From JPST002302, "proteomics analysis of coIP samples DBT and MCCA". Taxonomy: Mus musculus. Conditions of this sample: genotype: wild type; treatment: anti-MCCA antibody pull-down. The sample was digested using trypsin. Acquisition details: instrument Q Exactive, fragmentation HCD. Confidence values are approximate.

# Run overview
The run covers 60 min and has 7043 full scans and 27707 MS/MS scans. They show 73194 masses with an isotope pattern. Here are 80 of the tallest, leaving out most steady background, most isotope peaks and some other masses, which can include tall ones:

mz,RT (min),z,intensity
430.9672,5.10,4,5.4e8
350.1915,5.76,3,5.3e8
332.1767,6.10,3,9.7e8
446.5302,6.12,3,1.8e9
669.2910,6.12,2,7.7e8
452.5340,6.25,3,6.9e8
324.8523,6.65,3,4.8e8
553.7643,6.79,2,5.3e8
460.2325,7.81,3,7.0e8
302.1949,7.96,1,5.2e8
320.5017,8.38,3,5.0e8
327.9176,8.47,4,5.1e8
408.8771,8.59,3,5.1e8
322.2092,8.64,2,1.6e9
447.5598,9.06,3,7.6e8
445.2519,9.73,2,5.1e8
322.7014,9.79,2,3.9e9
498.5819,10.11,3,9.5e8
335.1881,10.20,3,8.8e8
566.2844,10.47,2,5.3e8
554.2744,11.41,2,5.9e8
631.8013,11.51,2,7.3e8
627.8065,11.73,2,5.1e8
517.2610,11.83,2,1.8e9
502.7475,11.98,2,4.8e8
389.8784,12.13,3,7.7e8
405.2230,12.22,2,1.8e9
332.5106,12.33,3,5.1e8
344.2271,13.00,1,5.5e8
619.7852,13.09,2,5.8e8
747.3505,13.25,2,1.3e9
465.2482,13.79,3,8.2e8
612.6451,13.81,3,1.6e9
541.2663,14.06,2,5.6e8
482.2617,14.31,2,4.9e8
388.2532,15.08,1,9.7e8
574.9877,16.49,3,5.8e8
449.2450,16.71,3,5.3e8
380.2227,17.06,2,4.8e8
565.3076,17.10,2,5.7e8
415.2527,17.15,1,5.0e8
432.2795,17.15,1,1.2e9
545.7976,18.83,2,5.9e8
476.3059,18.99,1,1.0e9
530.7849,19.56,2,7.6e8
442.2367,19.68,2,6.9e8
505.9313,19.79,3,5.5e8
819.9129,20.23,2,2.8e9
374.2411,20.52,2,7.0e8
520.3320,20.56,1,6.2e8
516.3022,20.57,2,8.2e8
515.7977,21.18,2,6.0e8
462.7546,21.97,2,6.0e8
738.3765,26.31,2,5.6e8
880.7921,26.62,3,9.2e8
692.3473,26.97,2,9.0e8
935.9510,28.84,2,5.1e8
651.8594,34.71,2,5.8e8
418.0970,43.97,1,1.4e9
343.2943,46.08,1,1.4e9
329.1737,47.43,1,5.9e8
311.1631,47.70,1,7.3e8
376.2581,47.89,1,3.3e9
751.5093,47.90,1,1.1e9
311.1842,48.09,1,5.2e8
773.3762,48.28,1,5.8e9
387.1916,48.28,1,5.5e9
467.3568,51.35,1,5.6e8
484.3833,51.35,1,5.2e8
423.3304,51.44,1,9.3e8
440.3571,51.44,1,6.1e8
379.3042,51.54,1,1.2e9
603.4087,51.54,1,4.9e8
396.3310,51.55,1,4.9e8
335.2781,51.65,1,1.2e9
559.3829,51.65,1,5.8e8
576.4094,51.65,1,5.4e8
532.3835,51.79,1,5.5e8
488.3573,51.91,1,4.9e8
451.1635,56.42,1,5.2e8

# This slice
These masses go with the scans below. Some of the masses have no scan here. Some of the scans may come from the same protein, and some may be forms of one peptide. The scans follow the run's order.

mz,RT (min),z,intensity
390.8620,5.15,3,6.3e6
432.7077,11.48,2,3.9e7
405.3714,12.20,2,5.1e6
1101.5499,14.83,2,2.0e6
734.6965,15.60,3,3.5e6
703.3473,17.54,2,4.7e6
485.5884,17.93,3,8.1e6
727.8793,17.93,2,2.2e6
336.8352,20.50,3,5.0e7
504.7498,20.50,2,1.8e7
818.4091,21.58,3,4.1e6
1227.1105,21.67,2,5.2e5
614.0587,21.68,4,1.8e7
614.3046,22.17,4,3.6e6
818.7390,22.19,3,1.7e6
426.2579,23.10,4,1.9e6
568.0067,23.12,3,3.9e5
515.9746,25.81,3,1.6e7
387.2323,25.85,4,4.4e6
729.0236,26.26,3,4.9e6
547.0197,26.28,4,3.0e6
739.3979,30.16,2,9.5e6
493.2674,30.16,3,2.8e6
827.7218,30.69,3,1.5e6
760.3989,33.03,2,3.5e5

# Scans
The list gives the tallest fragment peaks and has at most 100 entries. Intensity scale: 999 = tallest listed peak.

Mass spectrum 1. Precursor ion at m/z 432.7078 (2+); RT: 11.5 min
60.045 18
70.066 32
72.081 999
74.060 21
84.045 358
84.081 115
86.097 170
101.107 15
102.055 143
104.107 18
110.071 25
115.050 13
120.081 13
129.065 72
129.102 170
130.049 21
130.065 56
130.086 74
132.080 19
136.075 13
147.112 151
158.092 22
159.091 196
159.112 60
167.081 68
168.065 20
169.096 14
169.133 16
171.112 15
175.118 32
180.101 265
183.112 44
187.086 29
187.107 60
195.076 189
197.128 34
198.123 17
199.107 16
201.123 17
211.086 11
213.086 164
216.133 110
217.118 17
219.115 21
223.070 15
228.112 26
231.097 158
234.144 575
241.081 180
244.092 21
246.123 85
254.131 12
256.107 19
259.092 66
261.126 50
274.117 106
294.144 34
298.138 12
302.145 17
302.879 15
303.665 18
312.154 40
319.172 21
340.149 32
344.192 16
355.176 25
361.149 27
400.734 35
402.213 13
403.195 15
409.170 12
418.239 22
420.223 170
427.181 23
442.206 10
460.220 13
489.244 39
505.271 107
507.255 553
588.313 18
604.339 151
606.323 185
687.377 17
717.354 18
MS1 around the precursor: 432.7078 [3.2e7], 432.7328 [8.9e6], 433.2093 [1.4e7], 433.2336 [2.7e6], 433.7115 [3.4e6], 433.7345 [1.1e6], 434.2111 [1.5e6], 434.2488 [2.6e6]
Annotated peaks: 147.112 [y1] | 234.144 [y2] | 420.223 [y3] | 507.255 [y4] | 254.131 [y4^2] | 606.323 [y5] | 303.665 [y5^2] | 259.092 [b2] | 129.102 [y1-H2O] | 130.086 [y1-NH3] | 216.133 [y2-H2O] | 217.118 [y2-NH3] | 402.213 [y3-H2O] | 403.195 [y3-NH3] | 489.244 [y4-H2O] | 588.313 [y5-H2O] | 717.354 [y6-H2O] | 241.081 [b2-H2O] | 340.149 [b3-H2O] | 427.181 [b4-H2O] | 102.055 [a1] | 231.097 [a2] | 159.112 [int VS-CO] | 169.096 [int VS-H2O] | 187.107 [int VS] | 246.123 [int SW-CO] | 256.107 [int SW-H2O] | 274.117 [int SW] | 361.149 [int SWS] | 460.220 [int VSWS] | 60.045 [immonium S] | 72.081 [immonium V] | 84.045 [immonium E-H2O] | 84.081 [immonium K-NH3] | 101.107 [immonium K] | 159.091 [immonium W]
Possible peptides:
1. EEVSWSK	secure, 99%
Protein: Titin (Ttn, A2ASS6) (or a close relative)

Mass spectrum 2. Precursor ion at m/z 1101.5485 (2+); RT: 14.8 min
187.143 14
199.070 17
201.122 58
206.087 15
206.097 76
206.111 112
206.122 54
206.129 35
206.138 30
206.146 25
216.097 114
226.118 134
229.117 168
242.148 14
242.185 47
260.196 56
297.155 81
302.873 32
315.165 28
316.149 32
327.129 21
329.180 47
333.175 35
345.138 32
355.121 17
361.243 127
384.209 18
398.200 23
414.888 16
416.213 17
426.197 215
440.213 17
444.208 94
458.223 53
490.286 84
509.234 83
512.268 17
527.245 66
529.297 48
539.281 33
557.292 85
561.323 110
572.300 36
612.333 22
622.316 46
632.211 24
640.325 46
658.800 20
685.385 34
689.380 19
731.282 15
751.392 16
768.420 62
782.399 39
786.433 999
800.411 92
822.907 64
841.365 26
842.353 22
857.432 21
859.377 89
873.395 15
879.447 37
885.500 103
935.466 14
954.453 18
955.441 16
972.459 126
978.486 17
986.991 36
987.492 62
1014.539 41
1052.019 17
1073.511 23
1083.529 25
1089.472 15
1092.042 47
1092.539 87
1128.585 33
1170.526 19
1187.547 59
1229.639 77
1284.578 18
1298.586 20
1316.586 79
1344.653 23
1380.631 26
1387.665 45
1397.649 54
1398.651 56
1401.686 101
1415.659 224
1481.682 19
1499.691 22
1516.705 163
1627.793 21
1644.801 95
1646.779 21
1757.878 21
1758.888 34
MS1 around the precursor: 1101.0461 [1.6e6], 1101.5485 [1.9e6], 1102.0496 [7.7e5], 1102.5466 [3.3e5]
Annotated peaks: 260.196 [y2] | 361.243 [y3] | 490.286 [y4] | 561.323 [y5] | 689.380 [y6] | 786.433 [y7] | 885.500 [y8] | 1014.539 [y9] | 1128.585 [y10] | 1229.639 [y11] | 1344.653 [y12] | 1401.686 [y13] | 1516.705 [y14] | 1644.801 [y15] | 822.907 [y15^2] | 1757.878 [y16] | 879.447 [y16^2] | 986.991 [y18^2] | 229.117 [b2] | 316.149 [b3] | 444.208 [b4] | 557.292 [b5] | 685.385 [b6] | 800.411 [b7] | 857.432 [b8] | 972.459 [b9] | 1073.511 [b10] | 1187.547 [b11] | 1316.586 [b12] | 658.800 [b12^2] | 1415.659 [b13] | 242.185 [y2-H2O] | 768.420 [y7-H2O] | 1499.691 [y14-NH3] | 978.486 [y18-NH3^2] | 426.197 [b4-H2O] | 539.281 [b5-H2O] | 782.399 [b7-H2O] | 954.453 [b9-H2O] | 955.441 [b9-NH3] | 1170.526 [b11-NH3] | 1298.586 [b12-H2O] | 1397.649 [b13-H2O] | 201.122 [a2] | 416.213 [a4] | 529.297 [a5] | 1387.665 [a13] | 1092.042 [p-H2O^2] | 1092.539 [p-NH3^2] | 216.097 [int SQ] | 226.118 [int PQ] | 242.148 [int QL] | 297.155 [int PQA] | 327.129 [int ESQ-H2O] | 329.180 [int SQL] | 345.138 [int ESQ] | 440.213 [int NEVP] | 458.223 [int ESQL] | 527.245 [int PQAET] | 640.325 [int PQAETL] | 987.492 [y18^2 isotope] | 1398.651 [b13-H2O isotope] | 1758.888 [y16 isotope]
Possible peptides:
1. VESQLKDGDTNEVPQAETLK as its M+1 isotope	secure, 99%
Protein: Titin (Ttn, A2ASS6)

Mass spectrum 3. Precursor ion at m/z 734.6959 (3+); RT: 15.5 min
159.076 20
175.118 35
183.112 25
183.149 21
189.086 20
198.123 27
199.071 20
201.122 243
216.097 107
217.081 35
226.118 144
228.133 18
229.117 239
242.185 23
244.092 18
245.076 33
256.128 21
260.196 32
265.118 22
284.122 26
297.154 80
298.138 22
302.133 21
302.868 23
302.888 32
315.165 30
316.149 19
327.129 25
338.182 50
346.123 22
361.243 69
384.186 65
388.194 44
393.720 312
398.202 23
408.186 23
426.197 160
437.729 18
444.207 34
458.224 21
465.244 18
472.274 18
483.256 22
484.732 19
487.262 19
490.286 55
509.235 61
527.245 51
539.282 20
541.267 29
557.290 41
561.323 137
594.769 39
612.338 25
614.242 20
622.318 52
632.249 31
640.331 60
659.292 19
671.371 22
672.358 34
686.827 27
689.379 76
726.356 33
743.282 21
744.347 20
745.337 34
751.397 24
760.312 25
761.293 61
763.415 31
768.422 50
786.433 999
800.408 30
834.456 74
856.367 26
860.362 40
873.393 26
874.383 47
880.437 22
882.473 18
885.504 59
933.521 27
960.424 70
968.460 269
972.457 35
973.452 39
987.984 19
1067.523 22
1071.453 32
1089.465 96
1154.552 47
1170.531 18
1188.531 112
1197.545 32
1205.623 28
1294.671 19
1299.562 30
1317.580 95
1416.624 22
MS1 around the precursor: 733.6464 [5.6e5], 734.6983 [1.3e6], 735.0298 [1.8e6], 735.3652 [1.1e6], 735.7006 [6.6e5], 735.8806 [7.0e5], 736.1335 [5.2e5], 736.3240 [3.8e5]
Annotated peaks: 260.196 [y2] | 361.243 [y3] | 490.286 [y4] | 561.323 [y5] | 689.379 [y6] | 786.433 [y7] | 393.720 [y7^2] | 885.504 [y8] | 229.117 [b2] | 316.149 [b3] | 444.207 [b4] | 557.290 [b5] | 800.408 [b7] | 972.457 [b9] | 1188.531 [b11] | 594.769 [b11^2] | 1317.580 [b12] | 659.292 [b12^2] | 242.185 [y2-H2O] | 472.274 [y4-H2O] | 671.371 [y6-H2O] | 672.358 [y6-NH3] | 768.422 [y7-H2O] | 298.138 [b3-H2O] | 426.197 [b4-H2O] | 539.282 [b5-H2O] | 1170.531 [b11-H2O] | 1299.562 [b12-H2O] | 201.122 [a2] | 189.086 [int ES-CO] | 198.123 [int PQ-CO] | 199.071 [int ES-H2O] | 216.097 [int SQ] | 217.081 [int ES] | 226.118 [int PQ] | 245.076 [int N[Deamidated]E] | 284.122 [int AET-H2O] | 297.154 [int PQA] | 302.133 [int AET] | 346.123 [int TN[Deamidated]E] | 458.224 [int ESQL] | 527.245 [int PQAET] | 640.331 [int PQAETL] | 973.452 [b9 isotope]
Possible peptides:
1. VESQLKDGDTN[Deamidated]EVPQAETLK	probable, 95%
Protein: Titin (Ttn, A2ASS6)

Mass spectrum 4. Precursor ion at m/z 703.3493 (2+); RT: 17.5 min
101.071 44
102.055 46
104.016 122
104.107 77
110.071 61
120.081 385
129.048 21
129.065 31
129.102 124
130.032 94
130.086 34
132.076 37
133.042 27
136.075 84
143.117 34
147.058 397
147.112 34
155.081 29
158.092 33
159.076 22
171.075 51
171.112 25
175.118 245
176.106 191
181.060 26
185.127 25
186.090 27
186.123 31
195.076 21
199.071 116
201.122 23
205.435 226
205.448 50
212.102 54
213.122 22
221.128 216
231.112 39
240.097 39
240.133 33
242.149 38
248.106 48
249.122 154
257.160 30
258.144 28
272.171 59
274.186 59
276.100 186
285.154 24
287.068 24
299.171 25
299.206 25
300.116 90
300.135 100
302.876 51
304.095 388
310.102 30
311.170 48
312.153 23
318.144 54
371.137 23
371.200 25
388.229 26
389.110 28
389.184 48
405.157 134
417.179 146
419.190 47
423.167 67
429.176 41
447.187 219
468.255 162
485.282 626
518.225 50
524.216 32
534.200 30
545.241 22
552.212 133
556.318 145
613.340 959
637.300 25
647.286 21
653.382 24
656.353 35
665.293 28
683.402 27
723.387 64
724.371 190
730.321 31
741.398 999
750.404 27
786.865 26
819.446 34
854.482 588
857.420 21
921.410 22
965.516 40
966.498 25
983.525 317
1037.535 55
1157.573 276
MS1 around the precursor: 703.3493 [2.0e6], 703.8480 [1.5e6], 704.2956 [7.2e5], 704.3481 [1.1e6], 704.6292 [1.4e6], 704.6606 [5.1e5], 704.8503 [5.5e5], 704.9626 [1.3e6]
Annotated peaks: 175.118 [y1] | 274.186 [y2] | 388.229 [y3] | 485.282 [y4] | 556.318 [y5] | 613.340 [y6] | 741.398 [y7] | 371.200 [y7^2] | 854.482 [y8] | 983.525 [y9] | 1157.573 [y10] | 249.122 [b2] | 423.167 [b3] | 552.212 [b4] | 665.293 [b5] | 921.410 [b8] | 158.092 [y1-NH3] | 257.160 [y2-NH3] | 468.255 [y4-NH3] | 724.371 [y7-NH3] | 965.516 [y9-H2O] | 966.498 [y9-NH3] | 231.112 [b2-H2O] | 405.157 [b3-H2O] | 534.200 [b4-H2O] | 647.286 [b5-H2O] | 221.128 [a2] | 524.216 [a4] | 637.300 [a5] | 129.065 [int GA] | 212.102 [int PN] | 242.149 [int IQ] | 248.106 [int TC[Propionamide]-CO] | 276.100 [int TC[Propionamide]] | 299.171 [int IQG] | 304.095 [int C[Propionamide]E] | 311.170 [int PNV] | 417.179 [int C[Propionamide]EI] | 518.225 [int TC[Propionamide]EI] | 545.241 [int C[Propionamide]EIQ] | 101.071 [immonium Q] | 102.055 [immonium E] | 120.081 [immonium F]
Possible peptides:
1. FTC[Propionamide]EIQGAPNVR	probable, 90%
Protein: Titin (Ttn, A2ASS6)

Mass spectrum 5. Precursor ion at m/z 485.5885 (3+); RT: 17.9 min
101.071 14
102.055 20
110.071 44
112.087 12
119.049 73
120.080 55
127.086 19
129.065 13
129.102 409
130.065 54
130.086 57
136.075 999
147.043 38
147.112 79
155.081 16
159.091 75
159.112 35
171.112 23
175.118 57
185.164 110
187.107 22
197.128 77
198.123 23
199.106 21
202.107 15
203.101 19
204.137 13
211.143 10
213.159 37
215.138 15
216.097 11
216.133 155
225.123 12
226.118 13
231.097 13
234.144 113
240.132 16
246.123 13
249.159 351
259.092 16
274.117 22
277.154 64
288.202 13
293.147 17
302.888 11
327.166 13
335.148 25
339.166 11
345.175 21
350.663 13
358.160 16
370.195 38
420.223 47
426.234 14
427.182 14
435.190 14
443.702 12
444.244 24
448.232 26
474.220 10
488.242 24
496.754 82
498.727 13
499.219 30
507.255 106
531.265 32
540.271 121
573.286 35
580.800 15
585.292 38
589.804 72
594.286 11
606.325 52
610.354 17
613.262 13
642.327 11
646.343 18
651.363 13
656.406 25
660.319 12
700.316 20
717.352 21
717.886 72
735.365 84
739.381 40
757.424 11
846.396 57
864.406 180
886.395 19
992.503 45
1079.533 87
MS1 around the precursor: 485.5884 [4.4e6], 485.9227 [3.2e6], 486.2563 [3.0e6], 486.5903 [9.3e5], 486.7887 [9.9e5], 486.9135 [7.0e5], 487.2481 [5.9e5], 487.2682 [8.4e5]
Relative to scan 1, this peptide measures about 590.34 Da heavier. The peaks in common include that scan's y1, y2, y3, y4 and y5.
Annotated peaks: 147.112 [y1] | 234.144 [y2] | 420.223 [y3] | 507.255 [y4] | 606.325 [y5] | 735.365 [y6] | 864.406 [y7] | 992.503 [y8] | 496.754 [y8^2] | 1079.533 [y9] | 540.271 [y9^2] | 589.804 [y10^2] | 646.343 [y11^2] | 277.154 [b2] | 129.102 [y1-H2O] | 130.086 [y1-NH3] | 216.133 [y2-H2O] | 717.352 [y6-H2O] | 846.396 [y7-H2O] | 488.242 [y8-NH3^2] | 531.265 [y9-H2O^2] | 580.800 [y10-H2O^2] | 249.159 [a2] | 159.112 [int VS-CO] | 185.164 [int LV-CO] | 187.107 [int VS] | 213.159 [int LV] | 231.097 [int EE-CO] | 246.123 [int SW-CO] | 259.092 [int EE] | 274.117 [int SW] | 327.166 [int SKE-H2O] | 345.175 [int SKE] | 358.160 [int EEV] | 444.244 [int VSKE] | 474.220 [int SKEE] | 102.055 [immonium E] | 136.075 [immonium Y] | 159.091 [immonium W]
Possible peptides:
1. YLVSKEEVSWSK	secure, 99%
Protein: Titin (Ttn, A2ASS6)

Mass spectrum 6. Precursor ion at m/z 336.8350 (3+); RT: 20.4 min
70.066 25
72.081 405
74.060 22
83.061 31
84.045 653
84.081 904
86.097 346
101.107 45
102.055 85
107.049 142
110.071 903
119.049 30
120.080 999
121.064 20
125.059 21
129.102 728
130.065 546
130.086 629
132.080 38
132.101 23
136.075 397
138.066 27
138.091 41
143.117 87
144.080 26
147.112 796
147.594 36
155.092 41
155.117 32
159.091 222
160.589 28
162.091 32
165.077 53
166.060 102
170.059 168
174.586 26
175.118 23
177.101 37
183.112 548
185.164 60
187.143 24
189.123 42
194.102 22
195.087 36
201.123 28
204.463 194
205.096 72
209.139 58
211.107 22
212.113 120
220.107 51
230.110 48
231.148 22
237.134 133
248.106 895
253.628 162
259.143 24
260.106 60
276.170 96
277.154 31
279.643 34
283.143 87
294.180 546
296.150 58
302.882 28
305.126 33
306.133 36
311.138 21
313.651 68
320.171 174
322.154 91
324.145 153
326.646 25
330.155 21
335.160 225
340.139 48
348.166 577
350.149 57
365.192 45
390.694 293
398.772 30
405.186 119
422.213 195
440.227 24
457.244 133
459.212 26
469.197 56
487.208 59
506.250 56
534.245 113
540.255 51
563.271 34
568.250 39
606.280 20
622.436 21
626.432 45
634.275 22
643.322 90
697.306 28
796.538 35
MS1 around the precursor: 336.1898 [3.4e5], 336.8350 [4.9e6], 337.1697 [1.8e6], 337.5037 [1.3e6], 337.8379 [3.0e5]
Annotated peaks: 147.112 [y1] | 74.060 [y1^2] | 294.180 [y2] | 147.594 [y2^2] | 457.244 [y3] | 643.322 [y4] | 390.694 [y5^2] | 440.227 [y6^2] | 129.102 [y1-H2O] | 130.086 [y1-NH3] | 276.170 [y2-H2O] | 277.154 [y2-NH3] | 313.651 [y4-NH3^2] | 211.107 [b2-H2O] | 348.166 [b3-H2O] | 174.586 [b3-H2O^2] | 534.245 [b4-H2O] | 697.306 [b5-H2O] | 102.055 [a1] | 201.123 [a2] | 209.139 [int VH-CO] | 237.134 [int VH] | 283.143 [int YF-CO] | 296.150 [int HW-CO] | 311.138 [int YF] | 322.154 [int WY-CO] | 324.145 [int HW] | 350.149 [int WY] | 487.208 [int HWY] | 634.275 [int HWYF] | 72.081 [immonium V] | 84.045 [immonium E-H2O] | 84.081 [immonium K-NH3] | 101.107 [immonium K] | 110.071 [immonium H] | 120.080 [immonium F] | 136.075 [immonium Y] | 159.091 [immonium W]
Possible peptides:
1. EVHWYFK	secure, 99%
Protein: Titin (Ttn, A2ASS6)

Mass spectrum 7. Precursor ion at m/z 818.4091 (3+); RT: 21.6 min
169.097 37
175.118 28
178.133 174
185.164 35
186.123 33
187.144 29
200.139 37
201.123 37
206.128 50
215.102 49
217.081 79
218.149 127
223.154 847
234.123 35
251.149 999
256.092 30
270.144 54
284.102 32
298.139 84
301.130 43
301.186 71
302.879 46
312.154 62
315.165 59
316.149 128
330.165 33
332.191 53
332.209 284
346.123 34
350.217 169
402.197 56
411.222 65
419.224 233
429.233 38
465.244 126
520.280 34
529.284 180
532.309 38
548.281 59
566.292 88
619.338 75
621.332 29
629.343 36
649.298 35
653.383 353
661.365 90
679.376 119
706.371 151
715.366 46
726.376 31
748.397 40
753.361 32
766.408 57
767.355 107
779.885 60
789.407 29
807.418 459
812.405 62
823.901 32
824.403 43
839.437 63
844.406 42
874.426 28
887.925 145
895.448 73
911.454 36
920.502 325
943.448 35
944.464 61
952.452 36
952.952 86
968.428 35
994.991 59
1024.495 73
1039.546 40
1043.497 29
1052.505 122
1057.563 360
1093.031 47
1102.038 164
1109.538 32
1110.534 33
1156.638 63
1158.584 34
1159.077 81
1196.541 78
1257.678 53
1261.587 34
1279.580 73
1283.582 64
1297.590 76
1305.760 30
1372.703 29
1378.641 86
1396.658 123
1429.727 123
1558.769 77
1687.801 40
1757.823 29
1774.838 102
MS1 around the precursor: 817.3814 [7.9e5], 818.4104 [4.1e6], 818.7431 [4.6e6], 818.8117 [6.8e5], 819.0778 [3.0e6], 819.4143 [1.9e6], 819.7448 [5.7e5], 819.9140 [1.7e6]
Annotated peaks: 218.149 [y2] | 332.191 [y3] | 419.224 [y4] | 532.309 [y5] | 619.338 [y6] | 706.371 [y7] | 807.418 [y8] | 920.502 [y9] | 1057.563 [y10] | 529.284 [y10^2] | 1156.638 [y11] | 1257.678 [y12] | 629.343 [y12^2] | 1372.703 [y13] | 1429.727 [y14] | 715.366 [y14^2] | 1558.769 [y15] | 779.885 [y15^2] | 1687.801 [y16] | 844.406 [y16^2] | 1774.838 [y17] | 887.925 [y17^2] | 944.464 [y18^2] | 994.991 [y19^2] | 1052.505 [y20^2] | 1102.038 [y21^2] | 1158.584 [y22^2] | 251.149 [b2] | 350.217 [b3] | 465.244 [b4] | 566.292 [b5] | 679.376 [b6] | 766.408 [b7] | 895.448 [b8] | 1024.495 [b9] | 1196.541 [b11] | 1297.590 [b12] | 649.298 [b12^2] | 1396.658 [b13] | 767.355 [b14^2] | 823.901 [b15^2] | 874.426 [b16^2] | 200.139 [y2-H2O] | 201.123 [y2-NH3] | 315.165 [y3-NH3] | 402.197 [y4-NH3] | 789.407 [y8-H2O] | 1039.546 [y10-H2O] | 520.280 [y10-H2O^2] | 1757.823 [y17-NH3] | 1043.497 [y20-H2O^2] | 1093.031 [y21-H2O^2] | 332.209 [b3-H2O] | 548.281 [b5-H2O] | 661.365 [b6-H2O] | 748.397 [b7-H2O] | 1279.580 [b12-H2O] | 1378.641 [b13-H2O] | 952.452 [b18-H2O^2] | 1109.538 [b21-H2O^2] | 223.154 [a2] | 812.405 [p-H2O^3] | 215.102 [int VD] | 217.081 [int DT] | 298.139 [int VDT-H2O] | 312.154 [int DTI-H2O] | 316.149 [int VDT] | 330.165 [int DTI] | 346.123 [int SEE] | 429.233 [int LVDT] | 824.403 [b15^2 isotope] | 1159.077 [y22^2 isotope]
Possible peptides:
1. HLVDTISEEGDTVHLTSSISNAK	secure, 99%
Protein: Titin (Ttn, A2ASS6)

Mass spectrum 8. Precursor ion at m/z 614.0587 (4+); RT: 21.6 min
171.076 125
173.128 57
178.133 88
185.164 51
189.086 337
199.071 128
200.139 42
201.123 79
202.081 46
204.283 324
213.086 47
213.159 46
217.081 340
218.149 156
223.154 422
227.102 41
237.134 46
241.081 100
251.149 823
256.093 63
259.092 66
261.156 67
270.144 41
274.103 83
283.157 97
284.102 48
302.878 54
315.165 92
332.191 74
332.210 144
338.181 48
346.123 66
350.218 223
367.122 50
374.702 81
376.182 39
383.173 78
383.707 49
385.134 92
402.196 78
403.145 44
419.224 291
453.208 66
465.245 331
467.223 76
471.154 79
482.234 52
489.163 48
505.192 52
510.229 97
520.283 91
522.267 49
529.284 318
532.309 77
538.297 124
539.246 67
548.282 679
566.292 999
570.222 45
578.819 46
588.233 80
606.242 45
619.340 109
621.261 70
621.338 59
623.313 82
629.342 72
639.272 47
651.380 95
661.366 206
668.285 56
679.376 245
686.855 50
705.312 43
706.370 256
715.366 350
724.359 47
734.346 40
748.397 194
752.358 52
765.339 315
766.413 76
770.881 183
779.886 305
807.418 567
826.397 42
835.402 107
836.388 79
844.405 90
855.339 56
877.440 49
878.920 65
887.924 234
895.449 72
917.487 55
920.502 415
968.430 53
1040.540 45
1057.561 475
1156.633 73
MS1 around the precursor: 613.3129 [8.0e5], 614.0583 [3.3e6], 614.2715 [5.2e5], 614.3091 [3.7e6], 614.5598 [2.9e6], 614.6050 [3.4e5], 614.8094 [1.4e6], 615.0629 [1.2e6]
The same neutral mass as scan 7, at another charge and at about the same time. Shared peaks include that scan's y10, y10^2, y11, y12^2, y14^2, y15^2, y16^2 and y17^2.
Annotated peaks: 218.149 [y2] | 332.191 [y3] | 419.224 [y4] | 532.309 [y5] | 619.340 [y6] | 706.370 [y7] | 807.418 [y8] | 920.502 [y9] | 1057.561 [y10] | 529.284 [y10^2] | 1156.633 [y11] | 578.819 [y11^2] | 629.342 [y12^2] | 686.855 [y13^2] | 715.366 [y14^2] | 779.886 [y15^2] | 844.405 [y16^2] | 887.924 [y17^2] | 251.149 [b2] | 350.218 [b3] | 465.245 [b4] | 566.292 [b5] | 679.376 [b6] | 766.413 [b7] | 383.707 [b7^2] | 895.449 [b8] | 200.139 [y2-H2O] | 201.123 [y2-NH3] | 315.165 [y3-NH3] | 402.196 [y4-NH3] | 1040.540 [y10-NH3] | 520.283 [y10-H2O^2] | 770.881 [y15-H2O^2] | 835.402 [y16-H2O^2] | 878.920 [y17-H2O^2] | 332.210 [b3-H2O] | 548.282 [b5-H2O] | 661.366 [b6-H2O] | 748.397 [b7-H2O] | 374.702 [b7-H2O^2] | 877.440 [b8-H2O] | 223.154 [a2] | 538.297 [a5] | 651.380 [a6] | 171.076 [int TS-H2O] | 185.164 [int LV-CO] | 189.086 [int TS] | 199.071 [int DT-H2O] | 202.081 [int SN] | 213.159 [int LV] | 217.081 [int DT] | 237.134 [int VH] | 241.081 [int EE-H2O] | 256.093 [int GDT-H2O] | 259.092 [int EE] | 274.103 [int GDT] | 338.181 [int TVH] | 346.123 [int SEE] | 403.145 [int SEEG] | 453.208 [int DTVH]
Possible peptides:
1. HLVDTISEEGDTVHLTSSISNAK	secure, 99%
Protein: Titin (Ttn, A2ASS6)

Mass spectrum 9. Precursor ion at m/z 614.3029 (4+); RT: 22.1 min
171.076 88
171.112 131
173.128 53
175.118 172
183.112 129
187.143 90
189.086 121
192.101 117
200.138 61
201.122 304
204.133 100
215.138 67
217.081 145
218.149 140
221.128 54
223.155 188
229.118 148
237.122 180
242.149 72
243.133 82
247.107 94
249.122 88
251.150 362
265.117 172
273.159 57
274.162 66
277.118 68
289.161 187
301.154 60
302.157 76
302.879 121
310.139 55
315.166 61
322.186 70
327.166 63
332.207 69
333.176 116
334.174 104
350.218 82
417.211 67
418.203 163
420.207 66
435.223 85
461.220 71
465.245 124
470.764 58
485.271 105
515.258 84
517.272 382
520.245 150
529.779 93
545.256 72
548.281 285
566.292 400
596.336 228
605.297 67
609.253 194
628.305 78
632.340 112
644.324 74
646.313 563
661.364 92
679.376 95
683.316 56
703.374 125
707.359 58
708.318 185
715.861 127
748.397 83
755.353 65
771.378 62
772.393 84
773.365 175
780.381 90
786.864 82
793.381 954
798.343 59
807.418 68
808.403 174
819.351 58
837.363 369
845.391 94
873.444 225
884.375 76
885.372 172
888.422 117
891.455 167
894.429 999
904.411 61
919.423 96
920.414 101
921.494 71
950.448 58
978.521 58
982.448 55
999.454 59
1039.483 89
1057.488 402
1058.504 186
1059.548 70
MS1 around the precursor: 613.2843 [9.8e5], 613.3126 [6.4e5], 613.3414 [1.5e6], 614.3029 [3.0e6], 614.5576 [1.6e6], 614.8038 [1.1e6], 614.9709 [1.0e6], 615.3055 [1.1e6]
Relative to scan 8, this peptide measures about 0.98 Da heavier. Recurring here: scan 8's b2, b3, b4, b5, b6 and y2. Shifted by that mass: scan 8's y3 to 333.176, y4 to 420.207, y7 to 707.359, y8 to 808.403, y9 to 921.494.
Annotated peaks: 218.149 [y2] | 333.176 [y3] | 420.207 [y4] | 707.359 [y7] | 808.403 [y8] | 921.494 [y9] | 529.779 [y10^2] | 715.861 [y14^2] | 780.381 [y15^2] | 888.422 [y17^2] | 251.150 [b2] | 350.218 [b3] | 465.245 [b4] | 566.292 [b5] | 679.376 [b6] | 200.138 [y2-H2O] | 201.122 [y2-NH3] | 315.166 [y3-H2O] | 771.378 [y15-H2O^2] | 332.207 [b3-H2O] | 548.281 [b5-H2O] | 661.364 [b6-H2O] | 748.397 [b7-H2O] | 223.155 [a2]
Possible peptides:
1. HLVDTISEEGDTVHLTSSISN[Deamidated]AK	secure, 99%
Protein: Titin (Ttn, A2ASS6)

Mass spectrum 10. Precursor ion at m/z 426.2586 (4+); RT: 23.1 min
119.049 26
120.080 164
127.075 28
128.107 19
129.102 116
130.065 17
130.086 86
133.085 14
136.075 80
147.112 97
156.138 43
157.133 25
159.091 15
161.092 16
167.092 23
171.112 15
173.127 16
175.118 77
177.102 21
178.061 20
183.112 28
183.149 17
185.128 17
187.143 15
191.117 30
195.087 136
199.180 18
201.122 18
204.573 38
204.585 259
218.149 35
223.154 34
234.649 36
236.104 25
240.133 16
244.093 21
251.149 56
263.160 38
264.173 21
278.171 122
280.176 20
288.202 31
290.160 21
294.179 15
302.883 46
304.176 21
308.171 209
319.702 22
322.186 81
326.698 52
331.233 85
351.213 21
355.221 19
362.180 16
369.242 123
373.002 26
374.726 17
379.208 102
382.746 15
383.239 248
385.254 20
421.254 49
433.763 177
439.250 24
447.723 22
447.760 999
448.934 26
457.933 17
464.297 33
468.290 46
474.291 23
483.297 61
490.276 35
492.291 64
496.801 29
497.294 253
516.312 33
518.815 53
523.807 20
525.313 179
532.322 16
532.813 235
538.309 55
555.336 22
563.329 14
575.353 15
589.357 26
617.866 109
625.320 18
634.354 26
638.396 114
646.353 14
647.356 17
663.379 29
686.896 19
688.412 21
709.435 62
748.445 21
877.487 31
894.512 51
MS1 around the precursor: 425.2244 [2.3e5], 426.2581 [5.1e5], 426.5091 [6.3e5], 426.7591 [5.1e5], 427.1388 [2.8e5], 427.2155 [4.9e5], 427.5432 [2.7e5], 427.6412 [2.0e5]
Annotated peaks: 147.112 [y1] | 218.149 [y2] | 331.233 [y3] | 468.290 [y4] | 234.649 [y4^2] | 525.313 [y5] | 263.160 [y5^2] | 638.396 [y6] | 319.702 [y6^2] | 709.435 [y7] | 355.221 [y7^2] | 555.336 [b4] | 278.171 [b4^2] | 326.698 [b5^2] | 383.239 [b6^2] | 894.512 [b7] | 447.760 [b7^2] | 497.294 [b8^2] | 532.813 [b9^2] | 589.357 [b10^2] | 617.866 [b11^2] | 457.933 [b12^3] | 129.102 [y1-H2O] | 130.086 [y1-NH3] | 201.122 [y2-NH3] | 686.896 [y13-NH3^2] | 538.309 [b4-NH3] | 748.445 [b6-NH3] | 374.726 [b6-NH3^2] | 877.487 [b7-NH3] | 439.250 [b7-NH3^2] | 523.807 [b9-H2O^2] | 157.133 [int AL-CO] | 167.092 [int GH-CO] | 171.112 [int VA] | 185.128 [int AL] | 195.087 [int GH] | 223.154 [int HL-CO] | 251.149 [int HL] | 308.171 [int LGH] | 322.186 [int HLA] | 379.208 [int ALGH] | 421.254 [int LGHL]
Possible peptides:
1. RRIEPLEVALGHLAK	secure, 99%
Protein: Titin (Ttn, A2ASS6)

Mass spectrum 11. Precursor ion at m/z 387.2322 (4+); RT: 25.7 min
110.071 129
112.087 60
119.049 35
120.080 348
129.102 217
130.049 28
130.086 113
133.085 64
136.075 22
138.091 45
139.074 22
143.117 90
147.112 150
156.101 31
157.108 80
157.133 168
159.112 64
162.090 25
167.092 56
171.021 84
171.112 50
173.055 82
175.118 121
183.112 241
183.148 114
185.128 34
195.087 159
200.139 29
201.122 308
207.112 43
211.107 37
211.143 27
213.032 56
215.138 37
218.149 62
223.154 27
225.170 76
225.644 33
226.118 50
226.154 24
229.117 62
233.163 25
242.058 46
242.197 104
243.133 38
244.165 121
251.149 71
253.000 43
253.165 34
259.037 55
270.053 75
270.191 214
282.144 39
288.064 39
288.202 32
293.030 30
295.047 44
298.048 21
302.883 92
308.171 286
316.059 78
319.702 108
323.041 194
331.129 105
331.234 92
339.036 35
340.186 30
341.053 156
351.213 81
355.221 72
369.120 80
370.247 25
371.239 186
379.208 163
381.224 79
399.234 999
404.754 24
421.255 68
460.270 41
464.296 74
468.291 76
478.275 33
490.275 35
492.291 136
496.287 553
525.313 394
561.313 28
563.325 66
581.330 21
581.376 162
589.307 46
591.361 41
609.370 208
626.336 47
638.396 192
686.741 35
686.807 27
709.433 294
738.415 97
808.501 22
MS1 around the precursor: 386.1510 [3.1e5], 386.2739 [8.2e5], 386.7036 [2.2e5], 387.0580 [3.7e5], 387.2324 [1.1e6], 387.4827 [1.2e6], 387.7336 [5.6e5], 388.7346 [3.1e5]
Relative to scan 10, the neutral mass is about 156.11 Da lighter. Shared peaks include that scan's y2, y3, y4, y5, y6, y6^2, y7 and y7^2. Moved by the same mass: scan 10's b4 to 399.234 (b3 here), b7 to 738.415 (b6 here).
Annotated peaks: 147.112 [y1] | 218.149 [y2] | 331.234 [y3] | 468.291 [y4] | 525.313 [y5] | 638.396 [y6] | 319.702 [y6^2] | 709.433 [y7] | 355.221 [y7^2] | 808.501 [y8] | 404.754 [y8^2] | 270.191 [b2] | 399.234 [b3] | 496.287 [b4] | 609.370 [b5] | 738.415 [b6] | 129.102 [y1-H2O] | 130.086 [y1-NH3] | 200.139 [y2-H2O] | 201.122 [y2-NH3] | 460.270 [y9-H2O^2] | 253.165 [b2-NH3] | 381.224 [b3-H2O] | 478.275 [b4-H2O] | 591.361 [b5-H2O] | 242.197 [a2] | 371.239 [a3] | 581.376 [a5] | 143.117 [int VA-CO] | 157.133 [int AL-CO] | 167.092 [int GH-CO] | 171.112 [int VA] | 183.148 [int PL-CO] | 185.128 [int AL] | 195.087 [int GH] | 211.107 [int EV-H2O] | 211.143 [int PL] | 215.138 [int IE-CO] | 223.154 [int HL-CO] | 229.117 [int EV] | 243.133 [int IE] | 251.149 [int HL] | 308.171 [int LGH] | 340.186 [int IEP] | 379.208 [int ALGH] | 421.255 [int LGHL] | 110.071 [immonium H] | 112.087 [immonium R-NH3]
Possible peptides:
1. RIEPLEVALGHLAK	secure, 99%
Protein: Titin (Ttn, A2ASS6)

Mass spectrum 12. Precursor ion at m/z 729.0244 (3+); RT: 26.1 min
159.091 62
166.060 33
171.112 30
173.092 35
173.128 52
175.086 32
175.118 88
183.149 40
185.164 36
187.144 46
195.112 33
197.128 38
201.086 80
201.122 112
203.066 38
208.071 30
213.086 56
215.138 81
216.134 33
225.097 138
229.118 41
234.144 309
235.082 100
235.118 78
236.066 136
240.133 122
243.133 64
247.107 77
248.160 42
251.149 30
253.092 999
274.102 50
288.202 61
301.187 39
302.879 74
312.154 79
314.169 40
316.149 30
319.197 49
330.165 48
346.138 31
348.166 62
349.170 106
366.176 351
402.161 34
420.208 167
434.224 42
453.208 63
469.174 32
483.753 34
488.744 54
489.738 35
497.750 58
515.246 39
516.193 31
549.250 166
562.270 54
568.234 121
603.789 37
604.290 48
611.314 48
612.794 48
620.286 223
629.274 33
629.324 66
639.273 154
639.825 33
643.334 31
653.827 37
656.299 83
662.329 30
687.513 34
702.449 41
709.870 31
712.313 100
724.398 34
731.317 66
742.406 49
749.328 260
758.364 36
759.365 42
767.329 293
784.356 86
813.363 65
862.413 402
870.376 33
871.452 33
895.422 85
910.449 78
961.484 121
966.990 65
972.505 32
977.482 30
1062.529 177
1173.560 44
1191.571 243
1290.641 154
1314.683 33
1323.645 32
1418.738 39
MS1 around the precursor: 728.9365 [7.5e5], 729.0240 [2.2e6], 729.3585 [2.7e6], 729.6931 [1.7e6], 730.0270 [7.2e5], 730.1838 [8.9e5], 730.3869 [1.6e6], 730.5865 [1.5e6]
Annotated peaks: 234.144 [y2] | 349.170 [y3] | 420.208 [y4] | 549.250 [y5] | 620.286 [y6] | 749.328 [y7] | 862.413 [y8] | 961.484 [y9] | 1062.529 [y10] | 1191.571 [y11] | 1290.641 [y12] | 1418.738 [y13] | 709.870 [y13^2] | 910.449 [y17^2] | 966.990 [y18^2] | 253.092 [b2] | 366.176 [b3] | 453.208 [b4] | 568.234 [b5] | 639.273 [b6] | 767.329 [b7] | 895.422 [b8] | 497.750 [b9^2] | 562.270 [b10^2] | 612.794 [b11^2] | 1323.645 [b12] | 662.329 [b12^2] | 216.134 [y2-H2O] | 731.317 [y7-H2O] | 1173.560 [y11-H2O] | 235.082 [b2-H2O] | 348.166 [b3-H2O] | 488.744 [b9-H2O^2] | 603.789 [b11-H2O^2] | 225.097 [a2] | 173.092 [int EA-CO] | 173.128 [int LS-CO] | 201.086 [int EA] | 201.122 [int LS] | 203.066 [int SD] | 215.138 [int IE-CO] | 229.118 [int VE] | 243.133 [int IE] | 251.149 [int HL] | 274.102 [int SDA] | 312.154 [int VET-H2O] | 314.169 [int IEA] | 316.149 [int LSD] | 330.165 [int VET] | 402.161 [int SDAQ] | 604.290 [b11-H2O^2 isotope]
Possible peptides:
1. DHLSDAQKVETVIEAEADSK	secure, 99%
Protein: Titin (Ttn, A2ASS6)

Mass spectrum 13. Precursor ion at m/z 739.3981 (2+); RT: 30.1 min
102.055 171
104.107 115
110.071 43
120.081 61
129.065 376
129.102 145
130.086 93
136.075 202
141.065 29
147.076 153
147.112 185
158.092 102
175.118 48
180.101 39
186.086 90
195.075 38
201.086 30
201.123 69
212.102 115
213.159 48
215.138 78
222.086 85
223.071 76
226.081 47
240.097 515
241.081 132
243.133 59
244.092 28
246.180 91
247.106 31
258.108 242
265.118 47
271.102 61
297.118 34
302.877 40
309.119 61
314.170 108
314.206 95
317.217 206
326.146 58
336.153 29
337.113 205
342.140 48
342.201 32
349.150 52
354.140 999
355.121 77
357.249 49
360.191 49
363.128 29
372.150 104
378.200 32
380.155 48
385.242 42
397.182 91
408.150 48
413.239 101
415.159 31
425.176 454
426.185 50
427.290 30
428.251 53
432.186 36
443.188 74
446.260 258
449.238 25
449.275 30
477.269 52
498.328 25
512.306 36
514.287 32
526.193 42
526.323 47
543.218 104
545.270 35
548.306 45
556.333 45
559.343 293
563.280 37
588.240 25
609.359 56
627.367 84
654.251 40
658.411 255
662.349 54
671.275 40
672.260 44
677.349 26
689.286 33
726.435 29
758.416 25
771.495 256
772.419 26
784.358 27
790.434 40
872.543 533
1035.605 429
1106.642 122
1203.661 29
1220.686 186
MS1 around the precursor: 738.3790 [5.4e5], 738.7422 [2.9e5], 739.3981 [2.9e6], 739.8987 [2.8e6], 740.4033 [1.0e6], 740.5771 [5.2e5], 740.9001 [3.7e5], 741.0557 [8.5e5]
Annotated peaks: 147.112 [y1] | 246.180 [y2] | 317.217 [y3] | 446.260 [y4] | 559.343 [y5] | 658.411 [y6] | 771.495 [y7] | 872.543 [y8] | 1035.605 [y9] | 1106.642 [y10] | 1220.686 [y11] | 258.108 [b2] | 372.150 [b3] | 443.188 [b4] | 129.102 [y1-H2O] | 130.086 [y1-NH3] | 428.251 [y4-H2O] | 1203.661 [y11-NH3] | 240.097 [b2-H2O] | 241.081 [b2-NH3] | 354.140 [b3-H2O] | 355.121 [b3-NH3] | 425.176 [b4-H2O] | 588.240 [b5-H2O] | 689.286 [b6-H2O] | 102.055 [a1] | 158.092 [int NA-CO] | 186.086 [int NA] | 201.086 [int EA] | 213.159 [int LV] | 215.138 [int TL] | 243.133 [int IE] | 247.106 [int YT-H2O] | 265.118 [int YT] | 314.170 [int IEA] | 314.206 [int TLV] | 336.153 [int AYT] | 342.201 [int VIE] | 349.150 [int NAY] | 360.191 [int YTL-H2O] | 378.200 [int YTL] | 413.239 [int VIEA] | 427.290 [int TLVI] | 449.238 [int AYTL] | 477.269 [int YTLV] | 136.075 [immonium Y]
Possible peptides:
1. EQNAYTLVIEAVK	secure, 99%
Protein: Titin (Ttn, A2ASS6)

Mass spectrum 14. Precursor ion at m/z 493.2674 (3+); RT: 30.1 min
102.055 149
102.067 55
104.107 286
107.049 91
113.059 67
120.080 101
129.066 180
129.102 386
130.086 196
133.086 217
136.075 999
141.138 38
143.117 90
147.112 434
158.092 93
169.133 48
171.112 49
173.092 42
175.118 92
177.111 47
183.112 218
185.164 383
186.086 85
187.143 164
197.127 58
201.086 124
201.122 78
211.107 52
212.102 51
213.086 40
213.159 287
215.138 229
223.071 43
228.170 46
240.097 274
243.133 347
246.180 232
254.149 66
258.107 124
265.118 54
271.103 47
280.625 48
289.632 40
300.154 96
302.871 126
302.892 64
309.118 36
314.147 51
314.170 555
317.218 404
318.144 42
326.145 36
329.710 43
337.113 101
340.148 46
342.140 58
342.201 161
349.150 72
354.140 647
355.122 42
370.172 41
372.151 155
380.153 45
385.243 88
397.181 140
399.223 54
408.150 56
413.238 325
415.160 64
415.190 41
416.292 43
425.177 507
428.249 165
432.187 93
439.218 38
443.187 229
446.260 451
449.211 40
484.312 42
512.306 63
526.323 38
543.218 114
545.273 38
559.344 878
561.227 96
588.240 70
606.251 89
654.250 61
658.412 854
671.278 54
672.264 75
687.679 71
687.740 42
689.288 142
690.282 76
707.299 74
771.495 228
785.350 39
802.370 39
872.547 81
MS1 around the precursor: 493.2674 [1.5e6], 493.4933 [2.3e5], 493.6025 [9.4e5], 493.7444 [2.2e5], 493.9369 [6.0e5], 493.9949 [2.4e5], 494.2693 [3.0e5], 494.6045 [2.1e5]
The same neutral mass as scan 13, in a different charge state and at about the same time. Recurring here: that scan's y1, y2, y3, y4, y5, y6, y7 and y8.
Annotated peaks: 147.112 [y1] | 246.180 [y2] | 317.218 [y3] | 446.260 [y4] | 559.344 [y5] | 658.412 [y6] | 329.710 [y6^2] | 771.495 [y7] | 872.547 [y8] | 258.107 [b2] | 372.151 [b3] | 443.187 [b4] | 606.251 [b5] | 707.299 [b6] | 129.102 [y1-H2O] | 130.086 [y1-NH3] | 228.170 [y2-H2O] | 428.249 [y4-H2O] | 240.097 [b2-H2O] | 354.140 [b3-H2O] | 355.122 [b3-NH3] | 425.177 [b4-H2O] | 588.240 [b5-H2O] | 689.288 [b6-H2O] | 802.370 [b7-H2O] | 102.055 [a1] | 415.190 [a4] | 143.117 [int AV-CO] | 158.092 [int NA-CO] | 171.112 [int AV] | 173.092 [int EA-CO] | 185.164 [int LV-CO] | 186.086 [int NA] | 187.143 [int TL-CO] | 197.127 [int TL-H2O] | 201.086 [int EA] | 213.159 [int LV] | 215.138 [int TL] | 243.133 [int IE] | 265.118 [int YT] | 300.154 [int EAV] | 314.147 [int QNA] | 314.170 [int IEA] | 342.201 [int VIE] | 349.150 [int NAY] | 413.238 [int VIEA] | 136.075 [immonium Y]
Possible peptides:
1. EQNAYTLVIEAVK	secure, 99%
Protein: Titin (Ttn, A2ASS6)

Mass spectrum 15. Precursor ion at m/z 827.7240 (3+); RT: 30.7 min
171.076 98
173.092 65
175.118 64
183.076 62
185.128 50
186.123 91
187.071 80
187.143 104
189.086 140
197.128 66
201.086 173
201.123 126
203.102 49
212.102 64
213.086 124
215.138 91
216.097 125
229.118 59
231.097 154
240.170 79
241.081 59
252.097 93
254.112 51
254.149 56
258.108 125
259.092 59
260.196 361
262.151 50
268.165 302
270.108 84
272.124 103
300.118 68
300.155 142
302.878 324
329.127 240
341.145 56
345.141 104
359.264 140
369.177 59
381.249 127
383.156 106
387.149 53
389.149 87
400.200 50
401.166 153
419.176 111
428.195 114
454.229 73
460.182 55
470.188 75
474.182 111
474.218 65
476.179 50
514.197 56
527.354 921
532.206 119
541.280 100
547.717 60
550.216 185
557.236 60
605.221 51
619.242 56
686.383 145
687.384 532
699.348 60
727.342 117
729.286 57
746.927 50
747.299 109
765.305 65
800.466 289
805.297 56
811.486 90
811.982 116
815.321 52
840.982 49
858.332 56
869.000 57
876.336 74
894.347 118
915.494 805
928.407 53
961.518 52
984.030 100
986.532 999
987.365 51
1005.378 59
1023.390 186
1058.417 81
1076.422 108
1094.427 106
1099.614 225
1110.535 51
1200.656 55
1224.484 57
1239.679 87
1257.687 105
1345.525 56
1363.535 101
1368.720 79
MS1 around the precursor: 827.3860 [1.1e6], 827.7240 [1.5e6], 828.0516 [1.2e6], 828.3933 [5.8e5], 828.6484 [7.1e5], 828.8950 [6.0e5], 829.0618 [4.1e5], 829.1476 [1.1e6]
Annotated peaks: 260.196 [y2] | 359.264 [y3] | 527.354 [y5] | 687.384 [y6] | 800.466 [y7] | 915.494 [y8] | 986.532 [y9] | 1099.614 [y10] | 1200.656 [y11] | 1257.687 [y12] | 189.086 [b2] | 419.176 [b4] | 550.216 [b5] | 765.305 [b7] | 894.347 [b8] | 1023.390 [b9] | 1094.427 [b10] | 1239.679 [y12-H2O] | 1368.720 [y13-H2O] | 171.076 [b2-H2O] | 272.124 [b3-H2O] | 401.166 [b4-H2O] | 532.206 [b5-H2O] | 619.242 [b6-H2O] | 747.299 [b7-H2O] | 876.336 [b8-H2O] | 1005.378 [b9-H2O] | 1076.422 [b10-H2O] | 1363.535 [b13-H2O] | 173.092 [int EA-CO] | 183.076 [int EA-H2O] | 185.128 [int LA] | 187.071 [int EG] | 187.143 [int TL-CO] | 197.128 [int TL-H2O] | 201.086 [int EA] | 201.123 [int DL-CO] | 203.102 [int TE-CO] | 213.086 [int TE-H2O] | 215.138 [int TL] | 216.097 [int SQ] | 229.118 [int DL] | 231.097 [int TE] | 241.081 [int EE-H2O] | 258.108 [int QE] | 259.092 [int EE] | 268.165 [int PAV] | 300.155 [int LAD] | 329.127 [int C[Carbamidomethyl]PA] | 345.141 [int SQE] | 381.249 [int PAVL] | 387.149 [int QEE] | 389.149 [int DLC[Carbamidomethyl]] | 428.195 [int C[Carbamidomethyl]PAV] | 460.182 [int ADLC[Carbamidomethyl]] | 474.182 [int SQEE] | 476.179 [int EMSQ]
Possible peptides:
1. TSTEMSQEEAEGTLADLC[Carbamidomethyl]PAVLK as its M+1 isotope	secure, 99%
Protein: Titin (Ttn, A2ASS6)

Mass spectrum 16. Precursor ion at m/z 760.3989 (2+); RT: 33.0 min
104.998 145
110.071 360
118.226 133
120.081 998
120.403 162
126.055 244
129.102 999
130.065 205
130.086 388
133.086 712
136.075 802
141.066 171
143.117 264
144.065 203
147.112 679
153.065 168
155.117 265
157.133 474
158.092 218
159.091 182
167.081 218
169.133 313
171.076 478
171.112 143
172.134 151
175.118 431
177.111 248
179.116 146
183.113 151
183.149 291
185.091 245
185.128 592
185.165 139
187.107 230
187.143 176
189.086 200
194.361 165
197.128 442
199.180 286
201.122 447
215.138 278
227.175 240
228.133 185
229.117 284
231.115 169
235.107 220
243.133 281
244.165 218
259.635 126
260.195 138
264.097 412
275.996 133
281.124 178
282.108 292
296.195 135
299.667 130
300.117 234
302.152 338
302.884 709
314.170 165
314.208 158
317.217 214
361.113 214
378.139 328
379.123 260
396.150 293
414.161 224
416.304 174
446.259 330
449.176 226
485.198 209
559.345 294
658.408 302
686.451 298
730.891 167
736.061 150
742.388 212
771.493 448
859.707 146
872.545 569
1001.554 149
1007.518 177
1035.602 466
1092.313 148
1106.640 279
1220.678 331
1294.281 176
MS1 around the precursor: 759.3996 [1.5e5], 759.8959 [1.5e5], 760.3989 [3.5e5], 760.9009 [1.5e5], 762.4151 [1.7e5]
Against scan 13, this peptide measures about 42.00 Da heavier. Shared peaks include that scan's y4, y5, y6, y7, y8, y9, y10 and y11. Shifted by that mass: scan 13's b2 to 300.117, b3 to 414.161, b4 to 485.198.
Annotated peaks: 147.112 [y1] | 317.217 [y3] | 446.259 [y4] | 559.345 [y5] | 658.408 [y6] | 771.493 [y7] | 872.545 [y8] | 1035.602 [y9] | 1106.640 [y10] | 1220.678 [y11] | 300.117 [b2] | 414.161 [b3] | 485.198 [b4] | 129.102 [y1-H2O] | 130.086 [y1-NH3] | 282.108 [b2-H2O] | 396.150 [b3-H2O] | 144.065 [a1] | 296.195 [int TLV-H2O] | 314.170 [int IEA] | 314.208 [int TLV] | 136.075 [immonium Y]
Possible peptides:
1. [Acetyl]-EQNAYTLVIEAVK	probable, 85%
Protein: Titin (Ttn, A2ASS6)

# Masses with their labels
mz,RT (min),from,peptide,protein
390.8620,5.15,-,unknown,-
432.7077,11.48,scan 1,EEVSWSK,Ttn (or a close relative)
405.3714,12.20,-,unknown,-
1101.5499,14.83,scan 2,VESQLKDGDTNEVPQAETLK as its M+1 isotope,Ttn
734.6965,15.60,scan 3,VESQLKDGDTN[Deamidated]EVPQAETLK,Ttn
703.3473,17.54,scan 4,FTC[Propionamide]EIQGAPNVR,Ttn
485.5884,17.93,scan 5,YLVSKEEVSWSK,Ttn
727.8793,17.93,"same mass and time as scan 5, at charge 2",YLVSKEEVSWSK,Ttn
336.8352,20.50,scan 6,EVHWYFK,Ttn
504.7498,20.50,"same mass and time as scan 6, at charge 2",EVHWYFK,Ttn
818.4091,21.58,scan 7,HLVDTISEEGDTVHLTSSISNAK,Ttn
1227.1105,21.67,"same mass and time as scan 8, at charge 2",HLVDTISEEGDTVHLTSSISNAK,Ttn
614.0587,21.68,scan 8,HLVDTISEEGDTVHLTSSISNAK,Ttn
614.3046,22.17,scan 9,HLVDTISEEGDTVHLTSSISN[Deamidated]AK,Ttn
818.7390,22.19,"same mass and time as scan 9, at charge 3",HLVDTISEEGDTVHLTSSISN[Deamidated]AK,Ttn
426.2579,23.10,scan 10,RRIEPLEVALGHLAK,Ttn
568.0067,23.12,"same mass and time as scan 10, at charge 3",RRIEPLEVALGHLAK,Ttn
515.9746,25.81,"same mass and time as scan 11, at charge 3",RIEPLEVALGHLAK,Ttn
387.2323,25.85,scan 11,RIEPLEVALGHLAK,Ttn
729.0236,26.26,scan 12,DHLSDAQKVETVIEAEADSK,Ttn
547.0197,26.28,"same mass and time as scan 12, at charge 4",DHLSDAQKVETVIEAEADSK,Ttn
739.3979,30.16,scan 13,EQNAYTLVIEAVK,Ttn
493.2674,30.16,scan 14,EQNAYTLVIEAVK,Ttn
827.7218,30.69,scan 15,TSTEMSQEEAEGTLADLC[Carbamidomethyl]PAVLK as its M+1 isotope,Ttn
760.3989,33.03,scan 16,[Acetyl]-EQNAYTLVIEAVK,Ttn

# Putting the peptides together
- Scans 1, 2, 3, 4, 5, 6, 7, 8, 9, 10, 11, 12, 13, 14, 15 and 16: 11 peptides of Titin (Ttn, A2ASS6). These scans cover residues 4172-4223, 4233-4285, 4300-4312 and 4348-4374 of its 35213 residues. 1 of the peptides could also come from a close relative.